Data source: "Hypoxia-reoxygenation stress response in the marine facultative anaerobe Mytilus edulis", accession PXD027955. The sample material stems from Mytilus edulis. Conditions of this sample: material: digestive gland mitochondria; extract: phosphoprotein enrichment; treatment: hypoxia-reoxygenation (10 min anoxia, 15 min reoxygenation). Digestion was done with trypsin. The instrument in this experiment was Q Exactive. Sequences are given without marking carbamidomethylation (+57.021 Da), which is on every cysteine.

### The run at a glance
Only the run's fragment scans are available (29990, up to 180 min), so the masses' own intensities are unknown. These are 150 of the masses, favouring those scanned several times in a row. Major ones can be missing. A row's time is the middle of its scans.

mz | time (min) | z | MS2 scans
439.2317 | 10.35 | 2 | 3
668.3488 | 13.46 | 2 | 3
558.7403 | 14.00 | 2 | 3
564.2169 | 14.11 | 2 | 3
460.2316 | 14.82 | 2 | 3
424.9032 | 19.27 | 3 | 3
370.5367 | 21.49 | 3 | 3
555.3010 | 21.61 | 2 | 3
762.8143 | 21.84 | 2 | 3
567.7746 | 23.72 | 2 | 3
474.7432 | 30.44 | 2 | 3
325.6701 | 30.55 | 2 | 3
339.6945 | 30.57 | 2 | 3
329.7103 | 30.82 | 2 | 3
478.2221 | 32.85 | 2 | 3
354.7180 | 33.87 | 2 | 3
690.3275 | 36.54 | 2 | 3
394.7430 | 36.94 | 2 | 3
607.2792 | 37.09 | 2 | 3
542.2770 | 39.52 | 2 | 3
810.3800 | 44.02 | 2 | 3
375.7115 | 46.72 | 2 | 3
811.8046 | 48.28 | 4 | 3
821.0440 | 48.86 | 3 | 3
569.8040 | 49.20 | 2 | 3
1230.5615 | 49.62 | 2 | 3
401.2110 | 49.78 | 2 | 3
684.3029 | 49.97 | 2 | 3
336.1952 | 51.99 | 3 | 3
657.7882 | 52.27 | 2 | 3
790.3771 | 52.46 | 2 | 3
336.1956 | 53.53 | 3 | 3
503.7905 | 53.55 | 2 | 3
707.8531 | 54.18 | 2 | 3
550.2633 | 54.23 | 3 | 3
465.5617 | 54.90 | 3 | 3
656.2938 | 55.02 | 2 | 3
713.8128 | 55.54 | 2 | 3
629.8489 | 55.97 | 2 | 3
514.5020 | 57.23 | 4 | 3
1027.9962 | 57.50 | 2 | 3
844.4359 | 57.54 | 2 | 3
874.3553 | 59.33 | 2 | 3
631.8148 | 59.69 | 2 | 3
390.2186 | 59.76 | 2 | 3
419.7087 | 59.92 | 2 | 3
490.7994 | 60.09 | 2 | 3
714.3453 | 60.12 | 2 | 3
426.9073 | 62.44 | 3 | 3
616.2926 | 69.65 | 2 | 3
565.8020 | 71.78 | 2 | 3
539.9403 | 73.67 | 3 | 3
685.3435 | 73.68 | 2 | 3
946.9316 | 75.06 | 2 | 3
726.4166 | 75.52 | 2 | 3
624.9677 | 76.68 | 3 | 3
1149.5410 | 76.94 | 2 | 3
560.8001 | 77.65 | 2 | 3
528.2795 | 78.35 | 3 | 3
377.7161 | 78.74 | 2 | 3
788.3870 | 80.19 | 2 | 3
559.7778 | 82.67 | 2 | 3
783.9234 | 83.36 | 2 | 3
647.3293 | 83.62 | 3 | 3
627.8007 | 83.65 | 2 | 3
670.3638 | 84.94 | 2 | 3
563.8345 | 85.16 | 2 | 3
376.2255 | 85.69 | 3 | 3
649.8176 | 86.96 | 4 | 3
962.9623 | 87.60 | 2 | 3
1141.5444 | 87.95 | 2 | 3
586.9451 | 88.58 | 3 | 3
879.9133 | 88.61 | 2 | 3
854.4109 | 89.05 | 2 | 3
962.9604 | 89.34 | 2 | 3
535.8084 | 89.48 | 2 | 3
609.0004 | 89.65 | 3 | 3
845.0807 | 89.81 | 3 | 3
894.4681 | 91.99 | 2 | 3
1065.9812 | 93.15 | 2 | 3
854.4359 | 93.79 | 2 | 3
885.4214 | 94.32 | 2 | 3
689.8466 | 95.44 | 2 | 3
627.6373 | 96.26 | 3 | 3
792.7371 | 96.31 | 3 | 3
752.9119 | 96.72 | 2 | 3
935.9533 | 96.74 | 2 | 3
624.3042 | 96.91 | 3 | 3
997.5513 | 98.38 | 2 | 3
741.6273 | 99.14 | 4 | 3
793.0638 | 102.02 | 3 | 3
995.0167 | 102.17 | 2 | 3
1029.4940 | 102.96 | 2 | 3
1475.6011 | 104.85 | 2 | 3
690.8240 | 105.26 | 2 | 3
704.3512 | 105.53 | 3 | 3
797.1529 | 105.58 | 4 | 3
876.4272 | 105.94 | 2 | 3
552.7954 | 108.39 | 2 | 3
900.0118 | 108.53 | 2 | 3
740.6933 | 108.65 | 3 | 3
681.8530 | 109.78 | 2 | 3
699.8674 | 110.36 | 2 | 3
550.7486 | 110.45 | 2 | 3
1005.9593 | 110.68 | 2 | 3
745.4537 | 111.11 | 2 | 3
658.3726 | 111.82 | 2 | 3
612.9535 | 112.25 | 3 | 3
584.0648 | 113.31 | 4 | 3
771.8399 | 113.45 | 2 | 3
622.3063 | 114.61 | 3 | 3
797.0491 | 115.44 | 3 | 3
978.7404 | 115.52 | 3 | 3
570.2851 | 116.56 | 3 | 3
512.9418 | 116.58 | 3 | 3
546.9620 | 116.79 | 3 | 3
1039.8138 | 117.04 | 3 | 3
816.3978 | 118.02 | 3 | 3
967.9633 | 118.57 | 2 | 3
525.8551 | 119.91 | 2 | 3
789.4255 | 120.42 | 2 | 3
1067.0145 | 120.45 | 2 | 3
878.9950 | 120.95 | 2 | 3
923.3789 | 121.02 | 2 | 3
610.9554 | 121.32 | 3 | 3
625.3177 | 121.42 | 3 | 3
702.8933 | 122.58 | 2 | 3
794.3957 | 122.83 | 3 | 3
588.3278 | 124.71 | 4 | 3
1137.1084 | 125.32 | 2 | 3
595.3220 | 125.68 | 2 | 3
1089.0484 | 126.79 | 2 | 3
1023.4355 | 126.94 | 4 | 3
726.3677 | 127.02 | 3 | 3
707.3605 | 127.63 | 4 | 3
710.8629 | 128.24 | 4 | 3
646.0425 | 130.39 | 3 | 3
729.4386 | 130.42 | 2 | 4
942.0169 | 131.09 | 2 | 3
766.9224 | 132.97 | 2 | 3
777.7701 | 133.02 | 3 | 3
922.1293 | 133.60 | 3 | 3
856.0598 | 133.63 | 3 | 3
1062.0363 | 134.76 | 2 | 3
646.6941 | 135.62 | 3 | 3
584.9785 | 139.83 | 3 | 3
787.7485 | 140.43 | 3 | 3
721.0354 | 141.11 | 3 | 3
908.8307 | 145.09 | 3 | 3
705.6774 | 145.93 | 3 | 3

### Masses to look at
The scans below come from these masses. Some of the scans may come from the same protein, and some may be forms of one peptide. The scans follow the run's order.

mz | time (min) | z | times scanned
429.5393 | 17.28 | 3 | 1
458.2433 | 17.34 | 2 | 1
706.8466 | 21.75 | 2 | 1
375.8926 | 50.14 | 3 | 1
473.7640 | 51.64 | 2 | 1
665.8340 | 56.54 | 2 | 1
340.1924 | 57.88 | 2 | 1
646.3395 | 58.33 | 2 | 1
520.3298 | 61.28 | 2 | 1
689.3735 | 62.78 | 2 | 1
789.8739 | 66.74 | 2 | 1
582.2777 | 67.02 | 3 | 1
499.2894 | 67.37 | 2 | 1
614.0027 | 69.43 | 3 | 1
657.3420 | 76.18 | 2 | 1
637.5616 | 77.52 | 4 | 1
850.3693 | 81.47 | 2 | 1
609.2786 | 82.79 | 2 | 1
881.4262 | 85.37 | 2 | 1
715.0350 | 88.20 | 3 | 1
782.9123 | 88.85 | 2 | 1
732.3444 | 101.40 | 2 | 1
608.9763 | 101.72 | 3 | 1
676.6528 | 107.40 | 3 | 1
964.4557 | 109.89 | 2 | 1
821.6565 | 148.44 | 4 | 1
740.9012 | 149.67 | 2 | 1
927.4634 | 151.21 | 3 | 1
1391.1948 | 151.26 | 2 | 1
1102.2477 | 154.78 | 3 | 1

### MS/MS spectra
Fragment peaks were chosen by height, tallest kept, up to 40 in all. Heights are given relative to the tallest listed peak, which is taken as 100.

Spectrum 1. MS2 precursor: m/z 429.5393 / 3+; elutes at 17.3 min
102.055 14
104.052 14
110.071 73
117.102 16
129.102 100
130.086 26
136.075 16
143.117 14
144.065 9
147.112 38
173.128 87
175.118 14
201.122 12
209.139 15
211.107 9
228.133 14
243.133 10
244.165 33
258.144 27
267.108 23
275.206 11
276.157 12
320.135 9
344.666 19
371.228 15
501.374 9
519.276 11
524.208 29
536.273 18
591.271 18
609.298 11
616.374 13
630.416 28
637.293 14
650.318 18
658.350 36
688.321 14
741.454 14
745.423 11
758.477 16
Putative peptide: HEAEGIMKDEK
Conf.: 99%
Alternative assignments: none
Ion assignments: 129.10 is y1-18; 110.07 is imm(H); 147.11 is y1; 524.21 is b5; 258.14 is y2-18; 130.09 is y1-17; 267.11 is b2; 650.32 is y5; 102.06 is imm(E); 637.29 is b6; 104.05 is imm(M); 276.16 is y2; 519.28 is y4; 609.30 is a6; 320.14 is b3-18

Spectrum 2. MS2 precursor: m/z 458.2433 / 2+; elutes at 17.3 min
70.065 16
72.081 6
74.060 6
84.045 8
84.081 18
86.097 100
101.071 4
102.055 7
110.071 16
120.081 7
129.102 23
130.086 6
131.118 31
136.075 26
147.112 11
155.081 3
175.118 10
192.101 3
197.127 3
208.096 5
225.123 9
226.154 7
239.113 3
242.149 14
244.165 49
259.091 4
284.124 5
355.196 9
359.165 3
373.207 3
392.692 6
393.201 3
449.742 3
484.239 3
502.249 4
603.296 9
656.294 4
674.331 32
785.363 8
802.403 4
Putative peptide: LQATEEPK
Conf.: 99%
Alternative assignments: none
Ion assignments: 86.10 is imm(L/I); 244.17 is y2; 674.33 is y6; 129.10 is y1-18; 84.08 is imm(K-17); 70.07 is imm(P); 242.15 is b2; 147.11 is y1; 225.12 is b2-17; 355.20 is y3-18; 603.30 is y5; 84.05 is imm(E-18); 785.36 is y7-17; 226.15 is y2-18; 102.06 is imm(E); 392.69 is y7-18^2; 130.09 is y1-17; 74.06 is imm(T); 502.25 is y4; 101.07 is imm(Q); 259.09 is int. EE; 373.21 is y3; 484.24 is y4-18

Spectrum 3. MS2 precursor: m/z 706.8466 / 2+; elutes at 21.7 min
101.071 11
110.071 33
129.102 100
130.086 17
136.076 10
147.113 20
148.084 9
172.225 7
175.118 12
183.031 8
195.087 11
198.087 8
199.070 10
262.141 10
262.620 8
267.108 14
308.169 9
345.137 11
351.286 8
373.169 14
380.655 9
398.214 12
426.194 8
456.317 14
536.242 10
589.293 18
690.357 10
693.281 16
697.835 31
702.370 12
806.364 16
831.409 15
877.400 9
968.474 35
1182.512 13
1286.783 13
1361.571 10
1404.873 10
Putative peptide: QSEVHEIAQQDK picked at isotope +1
Conf.: 99%
Alternative assignments: none
Ion assignments: 129.10 is y1-18; 968.47 is y8; 110.07 is imm(H); 697.84 is parent-17^2; 147.11 is y1; 589.29 is y5; 130.09 is y1-17; 806.36 is b7-17; 693.28 is b6-17; 831.41 is y7; 267.11 is int. HE; 373.17 is y3-17; 702.37 is y6; 101.07 is a1; 345.14 is b3; 199.07 is b2-17; 262.14 is y2; 877.40 is b8-17; 198.09 is b2-18; 426.19 is b4-18

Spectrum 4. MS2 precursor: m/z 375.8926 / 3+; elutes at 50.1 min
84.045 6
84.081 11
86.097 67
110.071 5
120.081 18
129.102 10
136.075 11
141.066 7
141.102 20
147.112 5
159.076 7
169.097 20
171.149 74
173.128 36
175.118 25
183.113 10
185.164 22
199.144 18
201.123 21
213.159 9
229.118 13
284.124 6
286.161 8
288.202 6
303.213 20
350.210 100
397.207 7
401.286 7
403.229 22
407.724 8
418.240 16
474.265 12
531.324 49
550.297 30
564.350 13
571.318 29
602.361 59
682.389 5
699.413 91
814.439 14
Putative peptide: VVLDPALDRK
Conf.: 99%
Alternative assignments: none
Ion assignments: 350.21 is y6^2; 699.41 is y6; 171.15 is a2; 86.10 is imm(L/I); 602.36 is y5; 531.32 is y4; 185.16 is int. VL-28; 201.12 is int. LD-28; 303.21 is y2; 169.10 is int. PA; 141.10 is int. PA-28; 199.14 is b2; 418.24 is y3; 814.44 is y7; 229.12 is int. LD; 84.08 is imm(K-17); 129.10 is y1-18; 213.16 is int. VL; 407.72 is y7^2; 397.21 is int. LDPA; 284.12 is int. DPA; 682.39 is y6-17; 147.11 is y1

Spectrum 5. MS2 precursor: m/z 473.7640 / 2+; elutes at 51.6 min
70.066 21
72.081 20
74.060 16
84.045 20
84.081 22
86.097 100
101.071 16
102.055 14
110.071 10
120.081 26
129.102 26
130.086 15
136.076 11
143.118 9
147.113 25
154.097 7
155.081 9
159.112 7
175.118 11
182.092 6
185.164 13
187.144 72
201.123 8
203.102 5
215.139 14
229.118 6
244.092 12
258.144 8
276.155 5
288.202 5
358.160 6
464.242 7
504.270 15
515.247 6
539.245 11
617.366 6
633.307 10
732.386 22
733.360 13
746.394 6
Putative peptide: TLDLTNAAK
Conf.: 98%
Alternative assignments: none
Ion assignments: 86.10 is imm(L/I); 187.14 is a2; 129.10 is y1-18; 147.11 is y1; 84.08 is imm(K-17); 732.39 is y7; 74.06 is a1; 130.09 is y1-17; 215.14 is b2; 201.12 is y2-17; 617.37 is y6; 229.12 is int. LD

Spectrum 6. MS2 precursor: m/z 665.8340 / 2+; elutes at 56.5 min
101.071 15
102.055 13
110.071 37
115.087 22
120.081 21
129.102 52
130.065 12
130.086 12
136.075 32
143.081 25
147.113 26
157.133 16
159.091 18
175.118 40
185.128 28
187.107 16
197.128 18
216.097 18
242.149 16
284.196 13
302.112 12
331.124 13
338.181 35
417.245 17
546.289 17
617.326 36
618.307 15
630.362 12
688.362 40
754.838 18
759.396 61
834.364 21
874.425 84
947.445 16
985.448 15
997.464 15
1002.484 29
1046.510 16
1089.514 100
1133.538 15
Putative peptide: AAVSQDAAAELER
Conf.: 99%
Alternative assignments: none
Ion assignments: 1089.51 is y10; 874.43 is y8; 759.40 is y7; 175.12 is y1; 688.36 is y6; 617.33 is y5; 1002.48 is y9; 143.08 is b2; 115.09 is a2; 216.10 is int. SQ; 546.29 is y4; 417.25 is y3; 187.11 is int. VS; 242.15 is b3; 985.45 is y9-17; 101.07 is imm(Q); 331.12 is int. SQD; 102.06 is imm(E)

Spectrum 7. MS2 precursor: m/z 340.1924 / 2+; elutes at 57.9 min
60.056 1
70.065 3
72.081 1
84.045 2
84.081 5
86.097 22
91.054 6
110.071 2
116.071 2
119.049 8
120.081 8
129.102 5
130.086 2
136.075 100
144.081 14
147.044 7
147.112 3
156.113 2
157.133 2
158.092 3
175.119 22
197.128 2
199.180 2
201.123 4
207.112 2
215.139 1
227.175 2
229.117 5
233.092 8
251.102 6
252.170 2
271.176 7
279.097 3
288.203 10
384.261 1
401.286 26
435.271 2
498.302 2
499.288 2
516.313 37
Putative peptide: not identified

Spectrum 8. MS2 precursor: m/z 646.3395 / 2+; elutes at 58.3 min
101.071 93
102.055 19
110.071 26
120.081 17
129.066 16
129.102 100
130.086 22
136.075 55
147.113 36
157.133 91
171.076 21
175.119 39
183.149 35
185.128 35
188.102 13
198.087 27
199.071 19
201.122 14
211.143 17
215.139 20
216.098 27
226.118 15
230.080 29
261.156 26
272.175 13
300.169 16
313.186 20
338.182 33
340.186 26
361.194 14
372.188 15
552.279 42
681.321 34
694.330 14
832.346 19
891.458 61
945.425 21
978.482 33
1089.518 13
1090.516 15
Putative peptide: none found

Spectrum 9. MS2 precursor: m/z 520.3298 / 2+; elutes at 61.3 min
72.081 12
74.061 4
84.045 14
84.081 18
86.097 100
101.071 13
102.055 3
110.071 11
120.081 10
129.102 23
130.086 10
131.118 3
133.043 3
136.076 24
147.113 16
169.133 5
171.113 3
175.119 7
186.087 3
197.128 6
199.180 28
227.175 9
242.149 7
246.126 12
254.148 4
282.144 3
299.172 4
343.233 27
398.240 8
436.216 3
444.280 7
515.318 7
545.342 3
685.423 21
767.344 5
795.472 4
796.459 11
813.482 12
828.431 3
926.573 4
Putative peptide: ILQGIATPVK
Conf.: 99%
Alternative assignments: none
Ion assignments: 86.10 is imm(L/I); 199.18 is a2; 343.23 is y3; 129.10 is y1-18; 685.42 is y7; 84.08 is imm(K-17); 147.11 is y1; 84.05 is imm(Q-17); 101.07 is imm(Q); 72.08 is imm(V); 813.48 is y8; 796.46 is y8-17; 130.09 is y1-17; 227.18 is b2; 398.24 is y8-18^2; 515.32 is y5; 242.15 is int. LQ; 444.28 is y4; 197.13 is int. PV; 169.13 is int. PV-28; 299.17 is int. LQG; 926.57 is y9; 795.47 is y8-18; 74.06 is imm(T); 171.11 is int. GI; 186.09 is int. QG

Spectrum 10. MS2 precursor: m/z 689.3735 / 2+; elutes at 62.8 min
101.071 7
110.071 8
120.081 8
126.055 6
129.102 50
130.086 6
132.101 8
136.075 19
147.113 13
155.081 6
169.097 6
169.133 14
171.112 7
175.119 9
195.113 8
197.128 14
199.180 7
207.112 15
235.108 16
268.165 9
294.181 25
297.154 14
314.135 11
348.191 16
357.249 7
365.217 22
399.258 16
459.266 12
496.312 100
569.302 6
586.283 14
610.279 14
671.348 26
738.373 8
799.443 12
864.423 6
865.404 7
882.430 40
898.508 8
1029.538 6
Putative peptide: SFIMVKPDGVQR picked at isotope +1
Conf.: 99%
Alternative assignments: none
Ion assignments: 671.35 is y6; 348.19 is b3; 235.11 is b2; 207.11 is a2; 459.27 is y4; 799.44 is y7; 175.12 is y1; 120.08 is imm(F); 898.51 is y8; 101.07 is imm(Q); 1029.54 is y9

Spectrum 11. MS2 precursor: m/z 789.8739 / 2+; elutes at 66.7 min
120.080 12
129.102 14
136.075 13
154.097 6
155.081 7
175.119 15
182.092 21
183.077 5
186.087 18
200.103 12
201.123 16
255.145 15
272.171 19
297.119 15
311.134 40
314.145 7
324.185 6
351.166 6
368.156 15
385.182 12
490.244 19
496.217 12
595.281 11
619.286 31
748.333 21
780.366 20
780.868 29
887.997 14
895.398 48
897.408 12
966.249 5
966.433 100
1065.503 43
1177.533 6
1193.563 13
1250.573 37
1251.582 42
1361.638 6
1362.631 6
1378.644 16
Putative peptide: QAQLNGDSSLTDNSK picked at isotope +1
Conf.: 60%
Alternative assignments: AQQGNGQGVYNEWK (prob. 10%)
The fragments do not clearly separate these candidates.
Ion assignments for the leading candidate: 966.43 is y9; 1251.58 is y12+i; 311.13 is b3-17; 1250.57 is y12; 780.87 is parent-17^2; 182.09 is b2-18; 780.37 is parent-18^2; 1378.64 is y13; 129.10 is y1-18; 200.10 is b2; 595.28 is b6-17; 1362.63 is y13-17+i; 1361.64 is y13-17; 183.08 is b2-17

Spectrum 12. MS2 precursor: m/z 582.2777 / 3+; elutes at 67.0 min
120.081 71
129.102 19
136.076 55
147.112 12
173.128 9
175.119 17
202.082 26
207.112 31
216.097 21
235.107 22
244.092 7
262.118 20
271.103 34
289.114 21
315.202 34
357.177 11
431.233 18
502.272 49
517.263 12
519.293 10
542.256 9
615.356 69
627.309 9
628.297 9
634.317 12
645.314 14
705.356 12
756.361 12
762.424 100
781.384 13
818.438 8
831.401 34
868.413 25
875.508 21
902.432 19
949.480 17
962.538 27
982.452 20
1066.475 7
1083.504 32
Putative peptide: YAAADGLTNSFDESKR
Conf.: 99%
Alternative assignments: none
Ion assignments: 120.08 is imm(F); 136.08 is imm(Y); 1083.50 is y9; 207.11 is a2; 868.41 is y7; 235.11 is b2; 982.45 is y8; 175.12 is y1; 781.38 is y6; 634.32 is y5; 357.18 is int. ADGL; 519.29 is y4; 627.31 is y11^2; 542.26 is y9^2; 244.09 is int. ADG; 1066.48 is y9-17

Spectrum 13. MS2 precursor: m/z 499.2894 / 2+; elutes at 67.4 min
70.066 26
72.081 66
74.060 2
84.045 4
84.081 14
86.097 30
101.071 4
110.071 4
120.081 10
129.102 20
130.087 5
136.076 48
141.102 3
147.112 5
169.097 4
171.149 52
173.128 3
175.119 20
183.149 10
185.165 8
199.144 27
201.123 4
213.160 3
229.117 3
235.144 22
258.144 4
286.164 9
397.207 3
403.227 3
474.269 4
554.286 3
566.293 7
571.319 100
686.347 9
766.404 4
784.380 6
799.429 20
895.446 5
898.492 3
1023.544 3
Against scan 4, the neutral mass is about 128.09 Da lighter. Recurring here: that scan's b2. Moved by the same mass, divided by the ion's charge: that scan's y2 to 175.12 (y1 here), y4 to 403.23 (y3 here), y5 to 474.27 (y4 here), y6 to 571.32 (y5 here), y6^2 to 286.16 (y5^2 here).
Putative peptide: VVLDPALDR
Conf.: 99%
Alternative assignments: none
Ion assignments: 571.32 is y5; 72.08 is imm(V); 171.15 is a2; 86.10 is imm(L/I); 199.14 is b2; 70.07 is imm(P); 175.12 is y1; 799.43 is y7; 286.16 is y5^2; 686.35 is y6; 185.17 is int. VL-28; 169.10 is int. PA; 474.27 is y4; 201.12 is int. LD-28; 213.16 is int. VL; 229.12 is int. LD; 554.29 is y5-17; 403.23 is y3; 898.49 is y8; 397.21 is int. LDPA; 141.10 is int. PA-28
Another precursor seems to contribute: YVPLKESISGFQK (3+), giving 147.11 is y1; 566.29 is y5; 766.40 is y7; 895.45 is y8; 1023.54 is y9

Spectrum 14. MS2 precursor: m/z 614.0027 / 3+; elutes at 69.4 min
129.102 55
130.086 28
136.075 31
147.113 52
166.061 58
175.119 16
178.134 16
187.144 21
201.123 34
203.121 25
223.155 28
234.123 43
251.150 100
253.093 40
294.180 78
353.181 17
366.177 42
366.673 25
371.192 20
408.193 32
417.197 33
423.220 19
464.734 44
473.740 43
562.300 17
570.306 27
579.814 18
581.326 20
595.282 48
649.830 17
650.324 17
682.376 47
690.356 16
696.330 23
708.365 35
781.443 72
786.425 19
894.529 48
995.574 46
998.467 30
Putative peptide: IHDLTQHTIVTSTVFK
Conf.: 99%
Alternative assignments: none
Ion assignments: 251.15 is b2; 294.18 is y2; 781.44 is y7; 129.10 is y1-18; 147.11 is y1; 894.53 is y8; 682.38 is y6; 995.57 is y9; 464.73 is b8-18^2; 473.74 is b8^2; 366.18 is b3; 253.09 is int. HD; 708.37 is b6; 201.12 is int. VT; 130.09 is y1-17; 223.16 is a2; 581.33 is y5; 423.22 is b7^2; 786.43 is y14-18^2; 579.81 is b10^2; 562.30 is b5-18; 690.36 is b6-18

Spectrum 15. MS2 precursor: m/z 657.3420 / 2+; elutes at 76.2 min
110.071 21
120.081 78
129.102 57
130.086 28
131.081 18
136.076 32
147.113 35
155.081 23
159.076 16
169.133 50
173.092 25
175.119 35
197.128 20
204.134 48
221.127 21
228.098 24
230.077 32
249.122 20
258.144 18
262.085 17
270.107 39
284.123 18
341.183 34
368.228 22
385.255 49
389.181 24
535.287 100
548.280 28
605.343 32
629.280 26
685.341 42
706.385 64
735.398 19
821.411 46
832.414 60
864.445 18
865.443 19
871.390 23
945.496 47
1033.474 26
Putative peptide: DGPVLFHCAIGK
Conf.: 90%
Alternative assignments: none
Ion assignments: 120.08 is imm(F); 832.41 is y7; 129.10 is y1-18; 204.13 is y2; 945.50 is y8; 685.34 is y6; 270.11 is b3; 147.11 is y1; 130.09 is y1-17; 548.28 is y5; 110.07 is imm(H)

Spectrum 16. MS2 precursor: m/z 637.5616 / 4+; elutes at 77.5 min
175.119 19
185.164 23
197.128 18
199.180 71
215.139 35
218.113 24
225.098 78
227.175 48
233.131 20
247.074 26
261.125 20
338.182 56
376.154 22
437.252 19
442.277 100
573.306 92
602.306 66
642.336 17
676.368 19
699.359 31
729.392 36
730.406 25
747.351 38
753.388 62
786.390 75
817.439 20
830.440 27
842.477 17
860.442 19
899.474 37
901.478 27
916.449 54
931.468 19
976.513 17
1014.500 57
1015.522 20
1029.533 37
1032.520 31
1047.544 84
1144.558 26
Putative peptide: SHLVLSDFEKDEAEESKCPLGR picked at isotope +1
Conf.: 90%
Alternative assignments: none
Ion assignments: 442.28 is y4; 225.10 is b2; 602.31 is y5; 338.18 is b3; 899.47 is b8; 730.41 is y6; 817.44 is y7; 437.25 is b4; 175.12 is y1

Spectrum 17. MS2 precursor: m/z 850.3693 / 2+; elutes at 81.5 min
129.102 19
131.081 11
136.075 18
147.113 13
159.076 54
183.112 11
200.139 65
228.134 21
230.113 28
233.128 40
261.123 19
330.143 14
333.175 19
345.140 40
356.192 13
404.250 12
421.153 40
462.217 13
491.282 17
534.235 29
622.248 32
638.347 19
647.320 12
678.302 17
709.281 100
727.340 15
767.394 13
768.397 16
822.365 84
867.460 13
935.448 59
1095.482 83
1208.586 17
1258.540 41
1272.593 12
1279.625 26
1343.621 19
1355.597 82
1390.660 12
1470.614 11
Putative peptide: TGADPYCIISCEGEK
Conf.: 99%
Alternative assignments: none
Ion assignments: 709.28 is y6; 822.37 is y7; 1095.48 is y9; 1355.60 is y11; 935.45 is y8; 159.08 is b2; 1258.54 is y10; 421.15 is int. PYC; 233.13 is int. PY-28; 345.14 is b4; 622.25 is y5; 534.24 is int. PYCI; 230.11 is b3; 261.12 is int. PY; 333.18 is y3; 129.10 is y1-18; 136.08 is imm(Y); 678.30 is y11^2; 147.11 is y1; 462.22 is y4; 647.32 is int. PYCII; 1470.61 is y12; 131.08 is a2
Another precursor seems to contribute: NIQAEEM[Oxidation]VEFSSGLK (2+), giving 228.13 is b2; 356.19 is b3; 404.25 is y4; 491.28 is y5; 638.35 is y6; 767.39 is y7

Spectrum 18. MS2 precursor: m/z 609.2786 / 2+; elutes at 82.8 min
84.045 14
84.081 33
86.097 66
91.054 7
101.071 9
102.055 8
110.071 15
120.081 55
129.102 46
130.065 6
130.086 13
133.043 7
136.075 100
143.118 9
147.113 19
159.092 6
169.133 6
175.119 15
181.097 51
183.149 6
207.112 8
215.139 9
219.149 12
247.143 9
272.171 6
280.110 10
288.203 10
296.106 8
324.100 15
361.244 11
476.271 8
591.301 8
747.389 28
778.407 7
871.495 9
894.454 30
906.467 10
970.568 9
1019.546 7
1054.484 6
Putative peptide: YCFGVDDTLK
Conf.: 99%
Alternative assignments: none
Ion assignments: 136.08 is imm(Y); 86.10 is imm(L/I); 120.08 is imm(F); 129.10 is y1-18; 84.08 is imm(K-17); 894.45 is y8; 747.39 is y7; 147.11 is y1; 324.10 is b2; 130.09 is y1-17; 361.24 is y3; 215.14 is int. TL; 591.30 is y5; 476.27 is y4; 296.11 is a2; 133.04 is imm(C(cam)); 1054.48 is y9

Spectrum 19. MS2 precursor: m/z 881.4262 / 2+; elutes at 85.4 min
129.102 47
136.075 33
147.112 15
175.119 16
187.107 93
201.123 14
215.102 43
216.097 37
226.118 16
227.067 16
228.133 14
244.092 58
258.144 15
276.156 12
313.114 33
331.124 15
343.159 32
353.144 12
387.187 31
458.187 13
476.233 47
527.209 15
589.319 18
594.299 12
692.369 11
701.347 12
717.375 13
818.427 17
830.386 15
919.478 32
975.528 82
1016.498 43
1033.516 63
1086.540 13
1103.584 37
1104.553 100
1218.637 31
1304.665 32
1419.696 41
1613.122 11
Putative peptide: DVQDSLANTTQIAEEK
Conf.: 99%
Alternative assignments: none
Ion assignments: 1104.55 is y10; 187.11 is a2; 1033.52 is y9; 244.09 is int. QD; 129.10 is y1-18; 476.23 is y4; 215.10 is b2; 1016.50 is y9-17; 1419.70 is y13; 216.10 is int. NT; 313.11 is int. QDS-18; 919.48 is y8; 1304.67 is y12; 343.16 is b3; 387.19 is y3-18; 589.32 is y5; 818.43 is y7; 527.21 is b5-18; 331.12 is int. QDS; 147.11 is y1; 258.14 is y2-18; 201.12 is int. SL; 228.13 is int. VQ; 1086.54 is y10-18; 717.38 is y6; 458.19 is b4; 276.16 is y2; 701.35 is y13-18^2

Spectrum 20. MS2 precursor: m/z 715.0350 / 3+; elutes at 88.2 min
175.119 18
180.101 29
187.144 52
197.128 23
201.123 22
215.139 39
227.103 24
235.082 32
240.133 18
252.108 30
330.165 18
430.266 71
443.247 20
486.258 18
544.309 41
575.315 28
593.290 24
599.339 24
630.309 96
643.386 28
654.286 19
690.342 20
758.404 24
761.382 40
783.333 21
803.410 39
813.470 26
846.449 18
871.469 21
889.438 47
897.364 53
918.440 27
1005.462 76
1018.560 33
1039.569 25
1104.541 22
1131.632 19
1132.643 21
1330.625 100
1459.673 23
Putative peptide: NHSTDVENILFLKPEQEK picked at isotope +2
Conf.: 90%
Alternative assignments: none
Ion assignments: 630.31 is y5; 897.36 is b8; 1018.56 is y8; 235.08 is b2-17; 252.11 is b2; 758.40 is y6; 783.33 is b7; 1132.64 is y9+i; 1131.63 is y9; 654.29 is b6

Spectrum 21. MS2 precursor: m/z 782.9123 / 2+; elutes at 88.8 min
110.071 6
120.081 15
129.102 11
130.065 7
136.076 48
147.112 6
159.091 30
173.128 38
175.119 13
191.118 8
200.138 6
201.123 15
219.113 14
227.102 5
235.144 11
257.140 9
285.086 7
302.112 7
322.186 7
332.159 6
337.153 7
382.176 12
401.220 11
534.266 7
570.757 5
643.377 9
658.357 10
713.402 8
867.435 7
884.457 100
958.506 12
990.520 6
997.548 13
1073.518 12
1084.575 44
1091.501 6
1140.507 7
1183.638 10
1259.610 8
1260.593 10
Putative peptide: FAYVSLPENNAIAR
Conf.: 99%
Alternative assignments: none
Ion assignments: 884.46 is y8; 136.08 is imm(Y); 1084.58 is y10; 173.13 is int. SL-28; 120.08 is imm(F); 201.12 is int. SL; 219.11 is b2; 175.12 is y1; 997.55 is y9; 382.18 is b3; 1183.64 is y11; 658.36 is y6; 191.12 is a2; 867.44 is y8-17; 227.10 is int. PE

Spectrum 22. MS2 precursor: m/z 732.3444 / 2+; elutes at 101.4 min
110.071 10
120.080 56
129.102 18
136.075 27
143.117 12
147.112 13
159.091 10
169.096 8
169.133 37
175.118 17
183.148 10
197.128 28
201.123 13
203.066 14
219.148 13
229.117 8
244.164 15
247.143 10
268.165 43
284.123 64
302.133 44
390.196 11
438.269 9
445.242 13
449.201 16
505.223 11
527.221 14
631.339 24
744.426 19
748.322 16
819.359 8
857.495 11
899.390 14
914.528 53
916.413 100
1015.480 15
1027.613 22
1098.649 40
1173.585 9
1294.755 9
Putative peptide: DSVFVPAGWDNEK
Conf.: 99%
Alternative assignments: none
Ion assignments: 916.41 is y8; 284.12 is b3-18; 120.08 is imm(F); 302.13 is b3; 169.13 is int. VP-28; 197.13 is int. VP; 129.10 is y1-18; 449.20 is b4; 748.32 is y6; 1015.48 is y9; 527.22 is int. PAGWD; 899.39 is y8-17; 203.07 is b2; 147.11 is y1; 219.15 is int. VF-28; 390.20 is y3; 505.22 is y4; 159.09 is imm(W); 247.14 is int. VF; 169.10 is int. PA; 819.36 is y7
Another precursor seems to contribute: AVPVALGLISVSNPK (2+), giving 244.16 is y2; 268.17 is b3; 438.27 is b5; 445.24 is y4; 631.34 is y6; 744.43 is y7; 914.53 is y9; 1027.61 is y10; 1098.65 is y11

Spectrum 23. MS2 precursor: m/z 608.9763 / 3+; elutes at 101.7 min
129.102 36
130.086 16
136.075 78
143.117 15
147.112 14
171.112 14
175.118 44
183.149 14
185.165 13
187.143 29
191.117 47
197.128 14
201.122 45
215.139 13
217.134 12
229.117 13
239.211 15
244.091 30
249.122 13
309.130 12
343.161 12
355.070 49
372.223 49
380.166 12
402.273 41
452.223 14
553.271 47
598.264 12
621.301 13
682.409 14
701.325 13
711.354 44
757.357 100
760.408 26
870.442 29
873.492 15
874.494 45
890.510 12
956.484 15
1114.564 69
Putative peptide: AFAGNHLPFIGFTYNR
Conf.: 90%
Alternative assignments: none
Ion assignments: 757.36 is y6; 136.08 is imm(Y); 1114.56 is y9; 191.12 is a2; 553.27 is y4; 711.35 is b7; 175.12 is y1; 870.44 is y7; 143.12 is int. IG-28; 452.22 is y3; 171.11 is int. IG; 249.12 is int. FT; 380.17 is int. AGNH; 309.13 is int. GNH

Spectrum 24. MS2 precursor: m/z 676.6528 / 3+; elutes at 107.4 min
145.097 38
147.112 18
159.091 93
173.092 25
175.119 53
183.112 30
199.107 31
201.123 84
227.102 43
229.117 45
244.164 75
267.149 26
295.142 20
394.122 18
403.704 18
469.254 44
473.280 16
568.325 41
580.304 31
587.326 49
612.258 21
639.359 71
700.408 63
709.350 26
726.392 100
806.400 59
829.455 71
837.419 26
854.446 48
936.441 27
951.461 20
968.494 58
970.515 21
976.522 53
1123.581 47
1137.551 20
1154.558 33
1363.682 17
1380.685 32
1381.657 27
Putative peptide: TASDTTAPEWNQSAVFFR
Conf.: 99%
Alternative assignments: none
Ion assignments: 726.39 is y6; 159.09 is imm(W); 639.36 is y5; 968.49 is y8; 175.12 is y1; 854.45 is y7; 469.25 is y3; 227.10 is int. PE; 568.33 is y4; 145.10 is a2; 1154.56 is y9; 199.11 is int. PE-28; 837.42 is y7-17; 267.15 is int. FF-28; 173.09 is b2; 295.14 is int. FF; 1137.55 is y9-17; 951.46 is y8-17

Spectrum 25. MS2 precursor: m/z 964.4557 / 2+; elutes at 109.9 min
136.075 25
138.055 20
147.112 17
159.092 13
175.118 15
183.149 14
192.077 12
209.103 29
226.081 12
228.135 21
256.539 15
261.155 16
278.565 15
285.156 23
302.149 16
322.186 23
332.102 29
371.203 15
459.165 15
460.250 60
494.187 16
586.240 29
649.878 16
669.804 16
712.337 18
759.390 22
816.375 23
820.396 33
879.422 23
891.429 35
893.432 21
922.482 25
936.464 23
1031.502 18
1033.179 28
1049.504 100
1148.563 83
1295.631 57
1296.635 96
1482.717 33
Putative peptide: IGNCWFVSAASCLAQNK picked at isotope +2
Conf.: 99%
Alternative assignments: none
Ion assignments: 1049.50 is y10; 1296.64 is y12+i; 1148.56 is y11; 460.25 is y4; 1295.63 is y12; 891.43 is y8; 820.40 is y7; 332.10 is int. GNC; 285.16 is b3; 1031.50 is y10-18; 147.11 is y1; 261.16 is y2; 494.19 is int. CWF; 371.20 is y3-18; 159.09 is imm(W)

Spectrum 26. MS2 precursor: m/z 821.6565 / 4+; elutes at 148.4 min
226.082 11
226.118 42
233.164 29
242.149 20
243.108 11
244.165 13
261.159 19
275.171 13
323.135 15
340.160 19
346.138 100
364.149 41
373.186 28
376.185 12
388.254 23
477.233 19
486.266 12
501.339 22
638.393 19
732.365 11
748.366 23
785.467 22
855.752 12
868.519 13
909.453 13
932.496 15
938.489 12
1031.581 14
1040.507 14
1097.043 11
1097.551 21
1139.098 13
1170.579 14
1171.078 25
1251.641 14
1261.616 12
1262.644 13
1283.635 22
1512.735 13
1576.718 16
Putative peptide: DTFLQNPQFLFDIKDAEDDVM[Oxidation]FHLLQK
Conf.: 99%
Alternative assignments: none
Ion assignments: 346.14 is b3-18; 226.12 is int. PQ; 364.15 is b3; 233.16 is int. FL-28; 373.19 is int. PQF; 1171.08 is y19^2+i; 388.25 is y3; 748.37 is int. PQFLFD; 785.47 is y6; 501.34 is y4; 1097.55 is y18^2+i; 242.15 is int. LQ; 638.39 is y5; 261.16 is int. FL; 340.16 is int. QNP; 477.23 is b4; 1576.72 is y13; 932.50 is y7; 1040.51 is y17^2; 1170.58 is y19^2; 1031.58 is y8; 275.17 is y2; 909.45 is y15^2; 1512.74 is y13-64; 376.19 is int. LFD; 486.27 is int. PQFL; 1261.62 is y10; 855.75 is y21^3; 243.11 is int. QN; 1097.04 is y18^2

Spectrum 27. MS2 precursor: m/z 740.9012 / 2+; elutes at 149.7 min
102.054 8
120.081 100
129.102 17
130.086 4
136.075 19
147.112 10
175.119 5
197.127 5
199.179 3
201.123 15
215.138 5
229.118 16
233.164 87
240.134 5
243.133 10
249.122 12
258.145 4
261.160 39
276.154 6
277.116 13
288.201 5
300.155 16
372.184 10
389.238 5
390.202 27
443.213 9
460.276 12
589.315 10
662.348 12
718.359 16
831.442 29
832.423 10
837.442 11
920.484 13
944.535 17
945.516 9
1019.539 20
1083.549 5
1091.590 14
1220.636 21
Putative peptide: FLEFIIEEALEK
Conf.: 99%
Alternative assignments: none
Ion assignments: 120.08 is imm(F); 233.16 is a2; 261.16 is b2; 831.44 is y7; 390.20 is b3; 1220.64 is y10; 129.10 is y1-18; 944.54 is y8; 718.36 is y6; 1091.59 is y9; 277.12 is int. EF; 249.12 is int. EF-28; 460.28 is y4; 243.13 is int. LE; 589.32 is y5; 147.11 is y1; 443.21 is int. IEEA; 102.05 is imm(E); 276.15 is y2; 215.14 is int. LE-28; 389.24 is y3; 258.15 is y2-18; 130.09 is y1-17

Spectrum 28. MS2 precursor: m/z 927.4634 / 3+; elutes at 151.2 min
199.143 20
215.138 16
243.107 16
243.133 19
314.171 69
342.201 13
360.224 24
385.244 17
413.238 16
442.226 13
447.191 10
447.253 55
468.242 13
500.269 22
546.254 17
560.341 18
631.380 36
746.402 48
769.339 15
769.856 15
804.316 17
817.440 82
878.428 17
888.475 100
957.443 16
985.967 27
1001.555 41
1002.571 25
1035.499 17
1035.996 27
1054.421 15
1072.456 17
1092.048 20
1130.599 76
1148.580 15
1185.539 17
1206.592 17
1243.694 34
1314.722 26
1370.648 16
Putative peptide: VVDVSYGGENGFNQAIELAADALSNVK
Conf.: 99%
Alternative assignments: none
Ion assignments: 888.48 is y9; 817.44 is y8; 1130.60 is y11; 314.17 is b3; 447.25 is y4; 746.40 is y7; 1001.56 is y10; 631.38 is y6; 1243.69 is y12; 1314.72 is y13; 360.22 is y3; 500.27 is b5; 199.14 is b2; 243.13 is int. IE; 560.34 is y5; 385.24 is a4; 243.11 is int. NQ; 215.14 is int. IE-28; 413.24 is b4; 442.23 is int. QAIE

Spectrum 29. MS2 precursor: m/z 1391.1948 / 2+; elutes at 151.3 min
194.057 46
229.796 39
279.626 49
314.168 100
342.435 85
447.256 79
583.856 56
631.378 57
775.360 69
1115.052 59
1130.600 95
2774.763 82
Putative peptide: VVDVSYGGENGFNQAIELAADALSNVK picked at isotope +1
Conf.: 55%
Alternative assignments: none
Ion assignments: 314.17 is b3; 1130.60 is y11; 447.26 is y4; 631.38 is y6

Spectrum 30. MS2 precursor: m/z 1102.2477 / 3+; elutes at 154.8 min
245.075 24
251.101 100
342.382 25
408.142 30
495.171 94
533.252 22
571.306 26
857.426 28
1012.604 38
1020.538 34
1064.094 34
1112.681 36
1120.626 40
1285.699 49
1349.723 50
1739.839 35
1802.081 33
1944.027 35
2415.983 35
Putative peptide: SYEDIQTDLIALEEEKDSLVQQLQLALAK picked at isotope +1
Conf.: 15%
Alternative assignments: SYEDIQTDLIALEEEKDSLVQ[Deamidated]QLQLALAK (prob. 10%); SYEDIQTDLIALEEEKDSLVQQ[Deamidated]LQLALAK (prob. 10%); SYEDIQTDLIALEEEKDSLVQQLQ[Deamidated]LALAK (prob. 10%)
Ion assignments for the leading candidate: 251.10 is b2; 495.17 is b4; 1012.60 is y9; 408.14 is int. YED

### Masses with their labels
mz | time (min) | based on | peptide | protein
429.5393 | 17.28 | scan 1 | HEAEGIMKDEK | Opioid growth factor receptor,Opioid growth factor receptor-like protein 1 (A0A8S3TSK0)
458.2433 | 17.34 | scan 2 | LQATEEPK | Dynein light intermediate chain (A0A8S3RSU2)
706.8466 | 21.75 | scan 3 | QSEVHEIAQQDK picked at isotope +1 | non-specific serine/threonine protein kinase (A0A8S3UKW2)
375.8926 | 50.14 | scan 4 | VVLDPALDRK | Uncharacterized protein (A0A8S3TMD1)
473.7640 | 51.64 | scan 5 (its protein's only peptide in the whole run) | TLDLTNAAK | Tubulin polymerization-promoting protein family member 3 (A0A8S3PTW7) (rests on one peptide)
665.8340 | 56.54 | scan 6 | AAVSQDAAAELER | Dynein light intermediate chain (A0A8S3RSU2)
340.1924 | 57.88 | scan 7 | unknown | -
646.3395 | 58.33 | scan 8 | unknown | -
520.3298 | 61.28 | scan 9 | ILQGIATPVK | T-complex protein 1 subunit delta (A0A8S3SBG8)
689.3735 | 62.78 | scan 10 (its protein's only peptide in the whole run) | SFIMVKPDGVQR picked at isotope +1 | Nucleoside diphosphate kinase (A0A8S3ULS9) (rests on one peptide)
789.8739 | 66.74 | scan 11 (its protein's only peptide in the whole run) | QAQLNGDSSLTDNSK picked at isotope +1 (uncertain) | KLF8_12 (A0A8S3UYR6), if the peptide is right (rests on one peptide)
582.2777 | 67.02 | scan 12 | YAAADGLTNSFDESKR | Choice-of-anchor I domain-containing protein (A0A8S3SZC2)
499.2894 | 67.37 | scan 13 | VVLDPALDR | Uncharacterized protein (A0A8S3TMD1)
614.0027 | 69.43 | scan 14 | IHDLTQHTIVTSTVFK | CAPN5 (A0A8S3U057)
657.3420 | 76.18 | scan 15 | DGPVLFHCAIGK | Uncharacterized protein (A0A8S3TMD1)
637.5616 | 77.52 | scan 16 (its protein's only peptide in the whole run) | SHLVLSDFEKDEAEESKCPLGR picked at isotope +1 | SLC4A11 (A0A8S3SD04) (rests on one peptide)
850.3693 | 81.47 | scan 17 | TGADPYCIISCEGEK | CAPN5 (A0A8S3U057)
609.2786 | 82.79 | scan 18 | YCFGVDDTLK | Eukaryotic peptide chain release factor subunit 1 (A0A8S3STS9)
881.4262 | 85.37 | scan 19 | DVQDSLANTTQIAEEK | ABCB10 (A0A8S3UIP7)
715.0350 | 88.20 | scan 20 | NHSTDVENILFLKPEQEK picked at isotope +2 | Eukaryotic peptide chain release factor subunit 1 (A0A8S3STS9)
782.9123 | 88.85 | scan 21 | FAYVSLPENNAIAR | Choice-of-anchor I domain-containing protein (A0A8S3SZC2)
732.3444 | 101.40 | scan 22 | DSVFVPAGWDNEK | Dynein light intermediate chain (A0A8S3RSU2)
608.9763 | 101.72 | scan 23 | AFAGNHLPFIGFTYNR | non-specific serine/threonine protein kinase (A0A8S3UKW2)
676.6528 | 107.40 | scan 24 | TASDTTAPEWNQSAVFFR | CAPN5 (A0A8S3U057)
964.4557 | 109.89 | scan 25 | IGNCWFVSAASCLAQNK picked at isotope +2 | CAPN5 (A0A8S3U057)
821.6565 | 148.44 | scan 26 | DTFLQNPQFLFDIKDAEDDVM[Oxidation]FHLLQK | CAPN5 (A0A8S3U057)
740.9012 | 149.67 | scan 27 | FLEFIIEEALEK | Opioid growth factor receptor,Opioid growth factor receptor-like protein 1 (A0A8S3TSK0)
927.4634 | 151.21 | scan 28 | VVDVSYGGENGFNQAIELAADALSNVK | Eukaryotic peptide chain release factor subunit 1 (A0A8S3STS9)
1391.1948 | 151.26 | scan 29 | VVDVSYGGENGFNQAIELAADALSNVK picked at isotope +1 (uncertain) | Eukaryotic peptide chain release factor subunit 1 (A0A8S3STS9), if the peptide is right
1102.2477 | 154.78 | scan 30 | SYEDIQTDLIALEEEKDSLVQQLQLALAK picked at isotope +1 (only a guess) | non-specific serine/threonine protein kinase (A0A8S3UKW2), if the peptide is right

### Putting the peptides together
- Scans 1 and 27: 2 peptides of Opioid growth factor receptor,Opioid growth factor receptor-like protein 1 (MEDL_47198, A0A8S3TSK0). These scans cover residues 153-163 and 233-244 of its 425 residues.
- Scans 2, 6 and 22: 3 peptides of Dynein light intermediate chain (MEDL_25344, A0A8S3RSU2). These scans cover residues 65-72, 303-315 and 452-464 of its 485 residues.
- Scans 3 and 23: 2 peptides of non-specific serine/threonine protein kinase (MEDL_58966, A0A8S3UKW2). These scans cover residues 360-375 and 1158-1169 of its 1312 residues. Scan 30 may belong here too.
- Scans 4, 13 and 15: 3 peptides of Uncharacterized protein (MEDL_47413, A0A8S3TMD1). These scans cover residues 305-314 and 383-394 of its 706 residues.
- Scans 12 and 21: 2 peptides of Choice-of-anchor I domain-containing protein (MEDL_38090, A0A8S3SZC2). These scans cover residues 778-791 and 862-877 of its 1648 residues.
- Scans 14, 17, 24, 25 and 26: 5 peptides of CAPN5 (MEDL_49413, A0A8S3U057). These scans cover residues 562-578, 864-890, 918-933, 1016-1030 and 1035-1052 of its 1122 residues.
- Scans 18, 20 and 28: 3 peptides of Eukaryotic peptide chain release factor subunit 1 (MEDL_37556, A0A8S3STS9). These scans cover residues 255-281, 303-312 and 337-354 of its 440 residues. Scan 29 may belong here too.